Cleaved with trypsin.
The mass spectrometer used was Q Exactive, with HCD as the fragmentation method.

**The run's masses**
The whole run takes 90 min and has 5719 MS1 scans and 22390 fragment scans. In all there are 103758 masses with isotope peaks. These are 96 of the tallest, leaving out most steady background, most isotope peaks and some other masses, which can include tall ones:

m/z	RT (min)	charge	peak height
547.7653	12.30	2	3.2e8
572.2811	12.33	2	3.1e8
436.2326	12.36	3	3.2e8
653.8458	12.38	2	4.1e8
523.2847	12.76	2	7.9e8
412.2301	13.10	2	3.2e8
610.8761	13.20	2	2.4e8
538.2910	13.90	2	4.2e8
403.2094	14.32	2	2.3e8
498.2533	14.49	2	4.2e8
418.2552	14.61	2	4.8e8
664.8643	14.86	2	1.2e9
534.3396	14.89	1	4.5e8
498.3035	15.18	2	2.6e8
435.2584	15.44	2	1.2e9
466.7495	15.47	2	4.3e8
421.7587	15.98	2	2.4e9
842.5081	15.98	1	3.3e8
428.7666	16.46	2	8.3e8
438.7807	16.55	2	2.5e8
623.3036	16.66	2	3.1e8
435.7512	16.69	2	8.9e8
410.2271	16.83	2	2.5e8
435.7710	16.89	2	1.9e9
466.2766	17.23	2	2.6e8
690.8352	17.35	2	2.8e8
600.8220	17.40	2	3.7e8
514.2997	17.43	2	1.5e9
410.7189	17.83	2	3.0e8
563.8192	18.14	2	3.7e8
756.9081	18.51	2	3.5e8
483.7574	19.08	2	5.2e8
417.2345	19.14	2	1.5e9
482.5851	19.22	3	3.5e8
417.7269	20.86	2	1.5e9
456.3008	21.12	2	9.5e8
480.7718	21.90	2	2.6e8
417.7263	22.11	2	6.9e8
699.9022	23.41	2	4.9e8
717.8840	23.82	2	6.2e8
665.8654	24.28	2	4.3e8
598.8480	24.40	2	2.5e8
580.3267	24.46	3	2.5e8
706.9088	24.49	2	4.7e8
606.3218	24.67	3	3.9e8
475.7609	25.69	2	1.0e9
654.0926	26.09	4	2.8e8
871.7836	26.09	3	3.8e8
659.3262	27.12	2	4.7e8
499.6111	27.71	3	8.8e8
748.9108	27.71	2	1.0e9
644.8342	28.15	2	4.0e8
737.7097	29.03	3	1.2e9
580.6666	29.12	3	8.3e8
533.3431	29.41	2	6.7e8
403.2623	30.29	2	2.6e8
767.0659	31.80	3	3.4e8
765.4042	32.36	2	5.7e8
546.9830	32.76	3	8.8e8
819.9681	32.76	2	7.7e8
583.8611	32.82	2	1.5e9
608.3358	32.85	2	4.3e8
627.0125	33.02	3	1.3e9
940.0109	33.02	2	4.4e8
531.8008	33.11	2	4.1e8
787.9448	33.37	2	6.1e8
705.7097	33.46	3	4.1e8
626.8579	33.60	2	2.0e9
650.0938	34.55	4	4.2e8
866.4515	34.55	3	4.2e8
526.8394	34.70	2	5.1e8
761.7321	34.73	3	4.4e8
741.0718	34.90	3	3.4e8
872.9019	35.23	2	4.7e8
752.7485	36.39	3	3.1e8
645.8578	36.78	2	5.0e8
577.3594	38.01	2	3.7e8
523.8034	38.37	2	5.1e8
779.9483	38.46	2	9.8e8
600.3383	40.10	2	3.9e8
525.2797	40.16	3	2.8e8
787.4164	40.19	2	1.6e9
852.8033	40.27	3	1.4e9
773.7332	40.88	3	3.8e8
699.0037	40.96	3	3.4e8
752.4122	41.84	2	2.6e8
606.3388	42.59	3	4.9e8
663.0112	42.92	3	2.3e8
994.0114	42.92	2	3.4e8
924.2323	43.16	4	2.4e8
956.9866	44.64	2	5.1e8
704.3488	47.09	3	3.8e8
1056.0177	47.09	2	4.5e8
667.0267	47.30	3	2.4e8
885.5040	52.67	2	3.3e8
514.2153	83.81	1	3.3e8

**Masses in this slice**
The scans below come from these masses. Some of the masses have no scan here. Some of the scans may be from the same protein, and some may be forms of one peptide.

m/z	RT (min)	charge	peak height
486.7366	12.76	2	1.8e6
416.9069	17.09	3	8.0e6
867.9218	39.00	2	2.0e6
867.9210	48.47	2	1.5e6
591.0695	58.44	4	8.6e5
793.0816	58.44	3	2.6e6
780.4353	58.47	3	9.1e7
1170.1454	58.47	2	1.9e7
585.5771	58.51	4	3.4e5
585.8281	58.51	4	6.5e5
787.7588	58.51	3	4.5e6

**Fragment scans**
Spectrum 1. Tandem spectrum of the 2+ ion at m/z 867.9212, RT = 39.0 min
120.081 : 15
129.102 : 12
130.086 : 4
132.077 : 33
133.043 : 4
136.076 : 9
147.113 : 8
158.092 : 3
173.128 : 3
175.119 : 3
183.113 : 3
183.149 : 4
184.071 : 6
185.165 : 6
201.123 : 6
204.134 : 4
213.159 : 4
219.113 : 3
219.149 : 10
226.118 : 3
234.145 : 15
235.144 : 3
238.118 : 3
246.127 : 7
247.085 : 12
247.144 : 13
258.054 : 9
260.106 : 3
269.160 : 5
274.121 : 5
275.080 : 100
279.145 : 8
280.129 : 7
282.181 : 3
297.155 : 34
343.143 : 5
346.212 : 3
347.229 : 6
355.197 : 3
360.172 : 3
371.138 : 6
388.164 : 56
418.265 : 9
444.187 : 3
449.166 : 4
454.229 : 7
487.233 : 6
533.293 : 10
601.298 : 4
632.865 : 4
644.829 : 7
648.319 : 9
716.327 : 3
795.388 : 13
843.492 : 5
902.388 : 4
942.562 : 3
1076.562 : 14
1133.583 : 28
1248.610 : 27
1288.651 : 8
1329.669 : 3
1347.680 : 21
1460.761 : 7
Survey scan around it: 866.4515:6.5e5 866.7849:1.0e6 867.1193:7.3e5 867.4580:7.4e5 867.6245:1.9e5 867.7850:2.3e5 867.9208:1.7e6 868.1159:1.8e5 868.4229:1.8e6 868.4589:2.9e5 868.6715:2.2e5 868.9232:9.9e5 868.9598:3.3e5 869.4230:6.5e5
Candidates:
* NC(cam)IVDGPLAFDN(deam)AISK: 99%
Peak labels:
120.081 : 15 <Imm-F>
129.102 : 12 <y1-H2O>
130.086 : 4 <y1-NH3>
132.077 : 33 <?>
133.043 : 4 <Imm-C(cam)>
136.076 : 9 <?>
147.113 : 8 <y1>
158.092 : 3 <?>
173.128 : 3 <int(IS-CO)>
175.119 : 3 <?>
183.113 : 3 <int(IS-H2O)>
183.149 : 4 <?>
184.071 : 6 <?>
185.165 : 6 <int(IV-CO)>
201.123 : 6 <int(IS)>
204.134 : 4 <?>
213.159 : 4 <int(IV)>
219.113 : 3 <int(AF)>
219.149 : 10 <?>
226.118 : 3 <?>
234.145 : 15 <y2>
235.144 : 3 <?>
238.118 : 3 <?>
246.127 : 7 <int(C(cam)I-CO)>
247.085 : 12 <a2>
247.144 : 13 <?>
258.054 : 9 <b2-NH3>
260.106 : 3 <?>
269.160 : 5 <?>
274.121 : 5 <int(C(cam)I)>
275.080 : 100 <b2>
279.145 : 8 <?>
280.129 : 7 <?>
282.181 : 3 <int(PLA)>
297.155 : 34 <?>
343.143 : 5 <?>
346.212 : 3 <?>
347.229 : 6 <y3>
355.197 : 3 <?>
360.172 : 3 <a3>
371.138 : 6 <b3-NH3>
388.164 : 56 <b3>
418.265 : 9 <y4>
444.187 : 3 <?>
449.166 : 4 <int(AFDN(deam))>
454.229 : 7 <?>
487.233 : 6 <b4>
533.293 : 10 <y5>
601.298 : 4 <?>
632.865 : 4 <?>
644.829 : 7 <?>
648.319 : 9 <y6>
716.327 : 3 <?>
795.388 : 13 <y7>
843.492 : 5 <?>
902.388 : 4 <?>
942.562 : 3 <?>
1076.562 : 14 <y10>
1133.583 : 28 <y11>
1248.610 : 27 <y12>
1288.651 : 8 <?>
1329.669 : 3 <y13-H2O>
1347.680 : 21 <y13>
1460.761 : 7 <y14>

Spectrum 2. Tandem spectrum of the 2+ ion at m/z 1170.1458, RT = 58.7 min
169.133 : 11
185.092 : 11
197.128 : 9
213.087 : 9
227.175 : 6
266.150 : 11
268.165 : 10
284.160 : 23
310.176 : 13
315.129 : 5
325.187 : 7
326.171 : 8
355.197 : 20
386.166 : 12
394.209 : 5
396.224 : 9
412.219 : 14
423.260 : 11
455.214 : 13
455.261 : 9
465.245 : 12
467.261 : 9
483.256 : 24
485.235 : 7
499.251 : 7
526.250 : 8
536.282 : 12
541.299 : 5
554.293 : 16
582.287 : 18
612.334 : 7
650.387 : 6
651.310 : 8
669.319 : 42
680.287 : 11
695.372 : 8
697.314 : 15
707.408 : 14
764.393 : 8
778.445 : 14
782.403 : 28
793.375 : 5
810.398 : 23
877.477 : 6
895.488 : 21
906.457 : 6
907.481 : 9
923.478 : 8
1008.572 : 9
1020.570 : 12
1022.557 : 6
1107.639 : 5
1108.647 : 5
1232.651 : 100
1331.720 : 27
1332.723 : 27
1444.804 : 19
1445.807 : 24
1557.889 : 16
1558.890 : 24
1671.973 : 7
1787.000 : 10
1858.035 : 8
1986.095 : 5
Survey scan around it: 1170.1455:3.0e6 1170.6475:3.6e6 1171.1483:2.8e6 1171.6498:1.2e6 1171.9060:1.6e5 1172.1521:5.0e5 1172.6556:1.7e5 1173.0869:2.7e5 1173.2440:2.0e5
Candidates:
* SPVAGAADILLVPDIEAGNILYK: 99%
Peak labels:
169.133 : 11 <int(PV-CO)>
185.092 : 11 <b2>
197.128 : 9 <int(PV)>
213.087 : 9 <int(PD)>
227.175 : 6 <int(IL)>
266.150 : 11 <b3-H2O>
268.165 : 10 <int(PVA)>
284.160 : 23 <b3>
310.176 : 13 <y2>
315.129 : 5 <int(GAAD)>
325.187 : 7 <int(PVAG)>
326.171 : 8 <int(PDI)>
355.197 : 20 <b4>
386.166 : 12 <?>
394.209 : 5 <b5-H2O>
396.224 : 9 <int(PVAGA)>
412.219 : 14 <b5>
423.260 : 11 <y3>
455.214 : 13 <int(PDIE)>
455.261 : 9 <a6>
465.245 : 12 <b6-H2O>
467.261 : 9 <int(PVAGAA)>
483.256 : 24 <b6>
485.235 : 7 <?>
499.251 : 7 <?>
526.250 : 8 <int(PDIEA)>
536.282 : 12 <b7-H2O>
541.299 : 5 <?>
554.293 : 16 <b7>
582.287 : 18 <?>
612.334 : 7 <?>
650.387 : 6 <y5>
651.310 : 8 <b8-H2O>
669.319 : 42 <b8>
680.287 : 11 <?>
695.372 : 8 <?>
697.314 : 15 <?>
707.408 : 14 <y6>
764.393 : 8 <b9-H2O>
778.445 : 14 <y7>
782.403 : 28 <b9>
793.375 : 5 <?>
810.398 : 23 <?>
877.477 : 6 <b10-H2O>
895.488 : 21 <b10>
906.457 : 6 <?>
907.481 : 9 <y8>
923.478 : 8 <?>
1008.572 : 9 <b11>
1020.570 : 12 <y9>
1022.557 : 6 <?>
1107.639 : 5 <b12>
1108.647 : 5 <b12 isotope>
1232.651 : 100 <y11>
1331.720 : 27 <y12>
1332.723 : 27 <y12 isotope>
1444.804 : 19 <y13>
1445.807 : 24 <y13 isotope>
1557.889 : 16 <y14>
1558.890 : 24 <y14 isotope>
1671.973 : 7 <?>
1787.000 : 10 <?>
1858.035 : 8 <?>
1986.095 : 5 <?>

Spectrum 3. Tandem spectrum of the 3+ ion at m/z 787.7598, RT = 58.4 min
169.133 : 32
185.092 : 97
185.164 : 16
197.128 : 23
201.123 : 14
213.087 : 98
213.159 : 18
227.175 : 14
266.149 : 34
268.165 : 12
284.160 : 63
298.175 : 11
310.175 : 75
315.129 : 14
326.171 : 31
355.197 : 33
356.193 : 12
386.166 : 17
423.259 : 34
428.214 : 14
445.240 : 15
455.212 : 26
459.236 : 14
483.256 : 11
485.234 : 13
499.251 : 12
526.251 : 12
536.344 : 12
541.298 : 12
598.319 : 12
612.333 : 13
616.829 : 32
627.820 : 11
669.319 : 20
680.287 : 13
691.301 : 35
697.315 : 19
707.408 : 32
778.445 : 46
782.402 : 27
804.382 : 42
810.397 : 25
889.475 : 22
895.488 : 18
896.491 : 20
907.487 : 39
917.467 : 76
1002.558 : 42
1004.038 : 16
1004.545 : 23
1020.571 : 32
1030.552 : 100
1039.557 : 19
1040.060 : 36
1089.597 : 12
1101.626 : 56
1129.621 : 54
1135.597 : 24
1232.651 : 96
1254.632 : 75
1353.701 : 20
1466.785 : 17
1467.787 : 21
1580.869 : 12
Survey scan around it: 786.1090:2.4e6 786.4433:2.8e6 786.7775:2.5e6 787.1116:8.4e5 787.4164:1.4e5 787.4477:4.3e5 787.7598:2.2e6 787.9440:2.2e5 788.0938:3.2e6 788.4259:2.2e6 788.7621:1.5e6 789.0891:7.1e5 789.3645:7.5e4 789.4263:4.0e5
Compared with scan 2, this peptide measures about 21.98 Da heavier. Shared peaks include scan 2's b6, y2, y3, y6, y7, y8, y9 and y11. Shifted by that mass: scan 2's b8 to 691.301, b9 to 804.382, b10 to 917.467, b11 to 1030.552, b12 to 1129.621.
Candidates:
* SPVAGAADILLVPDIEAGNILYK with a sodium ion in place of a proton (+21.982 Da); the site is not settled: 90%
Peak labels:
169.133 : 32 <int(PV-CO)>
185.092 : 97 <b2>
185.164 : 16 <int(LV-CO)>
197.128 : 23 <int(PV)>
201.123 : 14 <?>
213.087 : 98 <int(PD)>
213.159 : 18 <int(LV)>
227.175 : 14 <int(IL)>
266.149 : 34 <b3-H2O>
268.165 : 12 <int(PVA)>
284.160 : 63 <b3>
298.175 : 11 <?>
310.175 : 75 <y2>
315.129 : 14 <?>
326.171 : 31 <int(PDI)>
355.197 : 33 <b4>
356.193 : 12 <int(AGNI)>
386.166 : 17 <?>
423.259 : 34 <y3>
428.214 : 14 <?>
445.240 : 15 <y8-H2O²⁺>
455.212 : 26 <int(PDIE)>
459.236 : 14 <?>
483.256 : 11 <b6>
485.234 : 13 <?>
499.251 : 12 <?>
526.251 : 12 <int(PDIEA)>
536.344 : 12 <y4>
541.298 : 12 <?>
598.319 : 12 <?>
612.333 : 13 <?>
616.829 : 32 <y11²⁺>
627.820 : 11 <?>
669.319 : 20 <?>
680.287 : 13 <?>
691.301 : 35 <b8>
697.315 : 19 <?>
707.408 : 32 <y6>
778.445 : 46 <y7>
782.402 : 27 <?>
804.382 : 42 <b9>
810.397 : 25 <?>
889.475 : 22 <y8-H2O>
895.488 : 18 <y16-H2O²⁺>
896.491 : 20 <?>
907.487 : 39 <y8>
917.467 : 76 <b10>
1002.558 : 42 <y9-H2O>
1004.038 : 16 <y19²⁺>
1004.545 : 23 <y19²⁺ isotope>
1020.571 : 32 <y9>
1030.552 : 100 <b11>
1039.557 : 19 <y20²⁺>
1040.060 : 36 <y20²⁺ isotope>
1089.597 : 12 <?>
1101.626 : 56 <a12>
1129.621 : 54 <b12>
1135.597 : 24 <y10>
1232.651 : 96 <y11>
1254.632 : 75 <?>
1353.701 : 20 <?>
1466.785 : 17 <?>
1467.787 : 21 <?>
1580.869 : 12 <?>

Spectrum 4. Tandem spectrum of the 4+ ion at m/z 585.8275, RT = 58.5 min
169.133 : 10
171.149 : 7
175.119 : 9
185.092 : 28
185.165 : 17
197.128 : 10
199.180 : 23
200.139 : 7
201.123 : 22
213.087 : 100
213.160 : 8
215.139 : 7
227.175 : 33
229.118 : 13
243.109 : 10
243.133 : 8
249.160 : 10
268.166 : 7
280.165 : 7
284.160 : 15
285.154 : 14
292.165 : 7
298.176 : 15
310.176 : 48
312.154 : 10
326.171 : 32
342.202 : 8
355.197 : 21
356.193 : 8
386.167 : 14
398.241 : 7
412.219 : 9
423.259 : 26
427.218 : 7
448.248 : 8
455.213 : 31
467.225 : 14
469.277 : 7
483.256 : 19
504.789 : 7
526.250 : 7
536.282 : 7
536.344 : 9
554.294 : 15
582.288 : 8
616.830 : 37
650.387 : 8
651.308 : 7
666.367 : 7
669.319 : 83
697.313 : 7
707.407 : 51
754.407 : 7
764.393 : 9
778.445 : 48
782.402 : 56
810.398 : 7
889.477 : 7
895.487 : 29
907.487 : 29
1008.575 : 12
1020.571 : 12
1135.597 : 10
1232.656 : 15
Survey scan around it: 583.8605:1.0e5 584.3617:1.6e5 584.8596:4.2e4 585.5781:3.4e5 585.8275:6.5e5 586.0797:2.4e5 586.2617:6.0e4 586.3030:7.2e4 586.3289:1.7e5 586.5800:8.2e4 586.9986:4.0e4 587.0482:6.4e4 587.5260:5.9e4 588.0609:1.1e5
Candidates:
* SPVAGAADILLVPDIEAGNILYK picked at isotope +1: 99%
Peak labels:
169.133 : 10 <int(PV-CO)>
171.149 : 7 <?>
175.119 : 9 <?>
185.092 : 28 <b2>
185.165 : 17 <int(LV-CO)>
197.128 : 10 <int(PV)>
199.180 : 23 <int(IL-CO)>
200.139 : 7 <?>
201.123 : 22 <int(DI-CO)>
213.087 : 100 <int(PD)>
213.160 : 8 <int(LV)>
215.139 : 7 <int(IE-CO)>
227.175 : 33 <int(IL)>
229.118 : 13 <int(DI)>
243.109 : 10 <int(AGN)>
243.133 : 8 <int(IE)>
249.160 : 10 <?>
268.166 : 7 <int(PVA)>
280.165 : 7 <?>
284.160 : 15 <b3>
285.154 : 14 <int(GNI)>
292.165 : 7 <y2-H2O>
298.176 : 15 <?>
310.176 : 48 <y2>
312.154 : 10 <int(VPD)>
326.171 : 32 <int(PDI)>
342.202 : 8 <int(DIL)>
355.197 : 21 <b4>
356.193 : 8 <int(AGNI)>
386.167 : 14 <?>
398.241 : 7 <int(GNIL)>
412.219 : 9 <b5>
423.259 : 26 <y3>
427.218 : 7 <?>
448.248 : 8 <?>
455.213 : 31 <int(PDIE)>
467.225 : 14 <?>
469.277 : 7 <?>
483.256 : 19 <b6>
504.789 : 7 <?>
526.250 : 7 <int(PDIEA)>
536.282 : 7 <b7-H2O>
536.344 : 9 <y4>
554.294 : 15 <b7>
582.288 : 8 <?>
616.830 : 37 <y11²⁺>
650.387 : 8 <y5>
651.308 : 7 <b8-H2O>
666.367 : 7 <y12²⁺>
669.319 : 83 <b8>
697.313 : 7 <?>
707.407 : 51 <y6>
754.407 : 7 <a9>
764.393 : 9 <b9-H2O>
778.445 : 48 <y7>
782.402 : 56 <b9>
810.398 : 7 <?>
889.477 : 7 <y8-H2O>
895.487 : 29 <b10>
907.487 : 29 <y8>
1008.575 : 12 <b11>
1020.571 : 12 <y9>
1135.597 : 10 <y10>
1232.656 : 15 <y11>

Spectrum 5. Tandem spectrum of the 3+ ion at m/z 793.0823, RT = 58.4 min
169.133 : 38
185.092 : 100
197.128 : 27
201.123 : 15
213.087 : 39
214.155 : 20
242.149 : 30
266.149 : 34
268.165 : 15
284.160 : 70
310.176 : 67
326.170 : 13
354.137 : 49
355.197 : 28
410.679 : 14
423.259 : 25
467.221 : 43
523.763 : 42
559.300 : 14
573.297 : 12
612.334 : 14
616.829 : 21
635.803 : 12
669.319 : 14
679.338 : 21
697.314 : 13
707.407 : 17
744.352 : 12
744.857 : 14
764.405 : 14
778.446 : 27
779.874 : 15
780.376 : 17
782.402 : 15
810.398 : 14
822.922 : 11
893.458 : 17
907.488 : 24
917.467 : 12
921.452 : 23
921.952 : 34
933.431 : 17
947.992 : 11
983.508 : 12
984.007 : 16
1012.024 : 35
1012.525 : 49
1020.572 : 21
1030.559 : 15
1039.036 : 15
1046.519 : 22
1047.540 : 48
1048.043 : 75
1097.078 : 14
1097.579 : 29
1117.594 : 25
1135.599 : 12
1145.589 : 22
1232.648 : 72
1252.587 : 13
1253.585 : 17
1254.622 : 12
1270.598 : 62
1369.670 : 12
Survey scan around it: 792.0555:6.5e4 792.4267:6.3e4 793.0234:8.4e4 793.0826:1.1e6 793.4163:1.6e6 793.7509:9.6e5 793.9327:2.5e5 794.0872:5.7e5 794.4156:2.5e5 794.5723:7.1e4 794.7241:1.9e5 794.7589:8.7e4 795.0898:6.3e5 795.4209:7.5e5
Candidates: not identified

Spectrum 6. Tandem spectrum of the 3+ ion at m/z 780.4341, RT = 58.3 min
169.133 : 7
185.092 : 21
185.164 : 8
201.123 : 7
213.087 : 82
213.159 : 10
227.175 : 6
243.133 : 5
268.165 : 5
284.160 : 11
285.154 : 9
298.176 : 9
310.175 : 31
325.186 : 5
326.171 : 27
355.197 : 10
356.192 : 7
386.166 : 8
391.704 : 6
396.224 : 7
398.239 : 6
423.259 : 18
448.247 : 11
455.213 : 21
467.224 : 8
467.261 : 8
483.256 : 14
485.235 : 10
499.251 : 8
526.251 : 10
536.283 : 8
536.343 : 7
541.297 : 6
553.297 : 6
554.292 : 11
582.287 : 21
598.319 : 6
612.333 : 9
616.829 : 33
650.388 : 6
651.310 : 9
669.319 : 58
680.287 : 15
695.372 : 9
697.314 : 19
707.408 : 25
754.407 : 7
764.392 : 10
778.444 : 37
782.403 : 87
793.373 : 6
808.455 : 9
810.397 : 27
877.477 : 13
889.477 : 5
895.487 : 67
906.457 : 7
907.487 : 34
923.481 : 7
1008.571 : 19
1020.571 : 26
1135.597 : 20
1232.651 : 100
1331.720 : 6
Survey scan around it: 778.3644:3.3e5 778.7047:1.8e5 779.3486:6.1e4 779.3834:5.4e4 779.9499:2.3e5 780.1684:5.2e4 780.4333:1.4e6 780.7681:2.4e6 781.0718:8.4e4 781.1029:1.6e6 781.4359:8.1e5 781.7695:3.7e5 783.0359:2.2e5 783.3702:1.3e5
Same neutral mass as scan 2, at another charge and at about the same time. The peaks in common include that scan's y3, y5, y6, y7, y8, y9, y11 and y12.
Candidates:
* SPVAGAADILLVPDIEAGNILYK: 99%
Peak labels:
169.133 : 7 <?>
185.092 : 21 <b2>
185.164 : 8 <int(LV-CO)>
201.123 : 7 <?>
213.087 : 82 <int(PD)>
213.159 : 10 <int(LV)>
227.175 : 6 <int(IL)>
243.133 : 5 <int(IE)>
268.165 : 5 <int(PVA)>
284.160 : 11 <b3>
285.154 : 9 <int(GNI)>
298.176 : 9 <?>
310.175 : 31 <y2>
325.186 : 5 <int(PVAG)>
326.171 : 27 <int(PDI)>
355.197 : 10 <b4>
356.192 : 7 <int(AGNI)>
386.166 : 8 <?>
391.704 : 6 <?>
396.224 : 7 <int(PVAGA)>
398.239 : 6 <int(GNIL)>
423.259 : 18 <y3>
448.247 : 11 <?>
455.213 : 21 <int(PDIE)>
467.224 : 8 <?>
467.261 : 8 <int(PVAGAA)>
483.256 : 14 <b6>
485.235 : 10 <?>
499.251 : 8 <?>
526.251 : 10 <int(PDIEA)>
536.283 : 8 <b7-H2O>
536.343 : 7 <y4>
541.297 : 6 <?>
553.297 : 6 <?>
554.292 : 11 <b7>
582.287 : 21 <?>
598.319 : 6 <?>
612.333 : 9 <?>
616.829 : 33 <y11²⁺>
650.388 : 6 <y5>
651.310 : 9 <b8-H2O>
669.319 : 58 <b8>
680.287 : 15 <?>
695.372 : 9 <?>
697.314 : 19 <?>
707.408 : 25 <y6>
754.407 : 7 <a9>
764.392 : 10 <b9-H2O>
778.444 : 37 <y7>
782.403 : 87 <b9>
793.373 : 6 <?>
808.455 : 9 <?>
810.397 : 27 <?>
877.477 : 13 <b10-H2O>
889.477 : 5 <y8-H2O>
895.487 : 67 <b10>
906.457 : 7 <?>
907.487 : 34 <y8>
923.481 : 7 <?>
1008.571 : 19 <b11>
1020.571 : 26 <y9>
1135.597 : 20 <y10>
1232.651 : 100 <y11>
1331.720 : 6 <y12>

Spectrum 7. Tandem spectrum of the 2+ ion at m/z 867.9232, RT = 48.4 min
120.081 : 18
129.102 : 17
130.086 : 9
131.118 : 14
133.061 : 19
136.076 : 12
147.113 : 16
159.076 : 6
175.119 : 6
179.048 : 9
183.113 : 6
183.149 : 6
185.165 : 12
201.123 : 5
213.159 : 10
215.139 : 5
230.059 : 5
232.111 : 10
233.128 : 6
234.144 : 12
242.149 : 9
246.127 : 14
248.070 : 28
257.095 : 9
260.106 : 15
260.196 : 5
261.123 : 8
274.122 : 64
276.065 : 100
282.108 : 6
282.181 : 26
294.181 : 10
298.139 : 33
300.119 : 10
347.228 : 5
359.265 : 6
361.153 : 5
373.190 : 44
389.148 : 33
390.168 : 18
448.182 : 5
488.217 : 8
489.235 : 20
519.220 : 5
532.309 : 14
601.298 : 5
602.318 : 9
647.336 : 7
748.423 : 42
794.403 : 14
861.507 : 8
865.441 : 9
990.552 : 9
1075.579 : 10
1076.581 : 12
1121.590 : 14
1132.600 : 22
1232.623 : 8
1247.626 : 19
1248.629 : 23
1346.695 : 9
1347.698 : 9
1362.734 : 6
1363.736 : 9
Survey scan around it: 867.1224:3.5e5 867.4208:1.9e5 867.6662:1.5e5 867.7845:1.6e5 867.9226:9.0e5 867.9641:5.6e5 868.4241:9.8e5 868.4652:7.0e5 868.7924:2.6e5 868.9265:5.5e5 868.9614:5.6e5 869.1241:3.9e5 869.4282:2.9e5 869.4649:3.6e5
Same precursor as scan 1, but 9 min later. A modification may sit on another residue here, which would move the fragments between the two sites. The peaks in common include scan 1's y1, y2 and y3.
Candidates:
* N(deam)C(cam)IVDGPLAFDNAISK: 99%
Peak labels:
120.081 : 18 <Imm-F>
129.102 : 17 <y1-H2O>
130.086 : 9 <y1-NH3>
131.118 : 14 <?>
133.061 : 19 <?>
136.076 : 12 <?>
147.113 : 16 <y1>
159.076 : 6 <?>
175.119 : 6 <?>
179.048 : 9 <?>
183.113 : 6 <?>
183.149 : 6 <?>
185.165 : 12 <?>
201.123 : 5 <?>
213.159 : 10 <?>
215.139 : 5 <?>
230.059 : 5 <?>
232.111 : 10 <?>
233.128 : 6 <?>
234.144 : 12 <y2>
242.149 : 9 <?>
246.127 : 14 <?>
248.070 : 28 <a2>
257.095 : 9 <?>
260.106 : 15 <?>
260.196 : 5 <?>
261.123 : 8 <?>
274.122 : 64 <?>
276.065 : 100 <b2>
282.108 : 6 <?>
282.181 : 26 <int(PLA)>
294.181 : 10 <?>
298.139 : 33 <?>
300.119 : 10 <?>
347.228 : 5 <y3>
359.265 : 6 <?>
361.153 : 5 <a3>
373.190 : 44 <int(C(cam)IV)>
389.148 : 33 <b3>
390.168 : 18 <?>
448.182 : 5 <int(AFDN)>
488.217 : 8 <b4>
489.235 : 20 <?>
519.220 : 5 <?>
532.309 : 14 <y5>
601.298 : 5 <?>
602.318 : 9 <?>
647.336 : 7 <y6>
748.423 : 42 <?>
794.403 : 14 <y7>
861.507 : 8 <?>
865.441 : 9 <y8>
990.552 : 9 <?>
1075.579 : 10 <y10>
1076.581 : 12 <y10 isotope>
1121.590 : 14 <?>
1132.600 : 22 <y11>
1232.623 : 8 <?>
1247.626 : 19 <y12>
1248.629 : 23 <y12 isotope>
1346.695 : 9 <y13>
1347.698 : 9 <y13 isotope>
1362.734 : 6 <?>
1363.736 : 9 <?>

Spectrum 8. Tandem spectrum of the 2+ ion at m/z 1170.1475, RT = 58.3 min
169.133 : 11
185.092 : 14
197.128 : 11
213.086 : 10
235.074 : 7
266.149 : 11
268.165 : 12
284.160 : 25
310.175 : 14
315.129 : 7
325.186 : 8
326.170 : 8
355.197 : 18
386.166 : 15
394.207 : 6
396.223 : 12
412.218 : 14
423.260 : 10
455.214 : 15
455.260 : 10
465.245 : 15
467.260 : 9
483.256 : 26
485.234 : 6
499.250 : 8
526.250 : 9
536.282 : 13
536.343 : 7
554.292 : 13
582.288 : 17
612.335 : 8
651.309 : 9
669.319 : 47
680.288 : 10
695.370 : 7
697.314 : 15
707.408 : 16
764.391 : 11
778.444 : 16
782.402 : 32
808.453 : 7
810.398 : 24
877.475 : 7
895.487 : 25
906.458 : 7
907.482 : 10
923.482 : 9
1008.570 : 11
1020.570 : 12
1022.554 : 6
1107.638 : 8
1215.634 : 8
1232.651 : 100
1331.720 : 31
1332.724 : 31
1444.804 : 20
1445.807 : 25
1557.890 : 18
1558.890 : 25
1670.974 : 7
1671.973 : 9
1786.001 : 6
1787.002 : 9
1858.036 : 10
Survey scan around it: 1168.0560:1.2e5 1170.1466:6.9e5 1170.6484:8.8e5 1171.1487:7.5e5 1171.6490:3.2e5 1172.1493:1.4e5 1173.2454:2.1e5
Same neutral mass as scan 6, at another charge and at about the same time. Shared peaks include scan 6's y3, y4, y6, y7, y8, y9, y11 and y12.
Candidates:
* SPVAGAADILLVPDIEAGNILYK: 99%
Peak labels:
169.133 : 11 <int(PV-CO)>
185.092 : 14 <b2>
197.128 : 11 <int(PV)>
213.086 : 10 <int(PD)>
235.074 : 7 <?>
266.149 : 11 <b3-H2O>
268.165 : 12 <int(PVA)>
284.160 : 25 <b3>
310.175 : 14 <y2>
315.129 : 7 <int(GAAD)>
325.186 : 8 <int(PVAG)>
326.170 : 8 <int(PDI)>
355.197 : 18 <b4>
386.166 : 15 <?>
394.207 : 6 <b5-H2O>
396.223 : 12 <int(PVAGA)>
412.218 : 14 <b5>
423.260 : 10 <y3>
455.214 : 15 <int(PDIE)>
455.260 : 10 <a6>
465.245 : 15 <b6-H2O>
467.260 : 9 <int(PVAGAA)>
483.256 : 26 <b6>
485.234 : 6 <?>
499.250 : 8 <?>
526.250 : 9 <int(PDIEA)>
536.282 : 13 <b7-H2O>
536.343 : 7 <y4>
554.292 : 13 <b7>
582.288 : 17 <?>
612.335 : 8 <?>
651.309 : 9 <b8-H2O>
669.319 : 47 <b8>
680.288 : 10 <?>
695.370 : 7 <?>
697.314 : 15 <?>
707.408 : 16 <y6>
764.391 : 11 <b9-H2O>
778.444 : 16 <y7>
782.402 : 32 <b9>
808.453 : 7 <?>
810.398 : 24 <?>
877.475 : 7 <b10-H2O>
895.487 : 25 <b10>
906.458 : 7 <?>
907.482 : 10 <y8>
923.482 : 9 <?>
1008.570 : 11 <b11>
1020.570 : 12 <y9>
1022.554 : 6 <?>
1107.638 : 8 <b12>
1215.634 : 8 <y11-NH3>
1232.651 : 100 <y11>
1331.720 : 31 <y12>
1332.724 : 31 <y12 isotope>
1444.804 : 20 <y13>
1445.807 : 25 <y13 isotope>
1557.890 : 18 <y14>
1558.890 : 25 <y14 isotope>
1670.974 : 7 <y15>
1671.973 : 9 <y15 isotope>
1786.001 : 6 <y16>
1787.002 : 9 <y16 isotope>
1858.036 : 10 <?>

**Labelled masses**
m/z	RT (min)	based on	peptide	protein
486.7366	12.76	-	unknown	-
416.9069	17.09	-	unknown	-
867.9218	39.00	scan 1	NC(cam)IVDGPLAFDN(deam)AISK	ptb2
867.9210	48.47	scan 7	N(deam)C(cam)IVDGPLAFDNAISK	ptb2
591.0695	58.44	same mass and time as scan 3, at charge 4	SPVAGAADILLVPDIEAGNILYK and a sodium ion in place of a proton (+21.982 Da), position not fixed by the fragments	ptb2
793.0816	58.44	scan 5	unknown	-
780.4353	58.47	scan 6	SPVAGAADILLVPDIEAGNILYK	ptb2
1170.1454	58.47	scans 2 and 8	SPVAGAADILLVPDIEAGNILYK	ptb2
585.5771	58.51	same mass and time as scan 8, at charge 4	SPVAGAADILLVPDIEAGNILYK	ptb2
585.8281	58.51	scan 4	SPVAGAADILLVPDIEAGNILYK picked at isotope +1	ptb2
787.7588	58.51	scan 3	SPVAGAADILLVPDIEAGNILYK with a sodium ion in place of a proton (+21.982 Da); the site is not settled	ptb2

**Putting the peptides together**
- Scans 1, 2, 3, 4, 6, 7 and 8: 2 peptides of Phosphate butyryltransferase (ptb2, B5YA15, Coprothermobacter proteolyticus). These scans cover residues 207-222 and 232-254 of its 303 residues.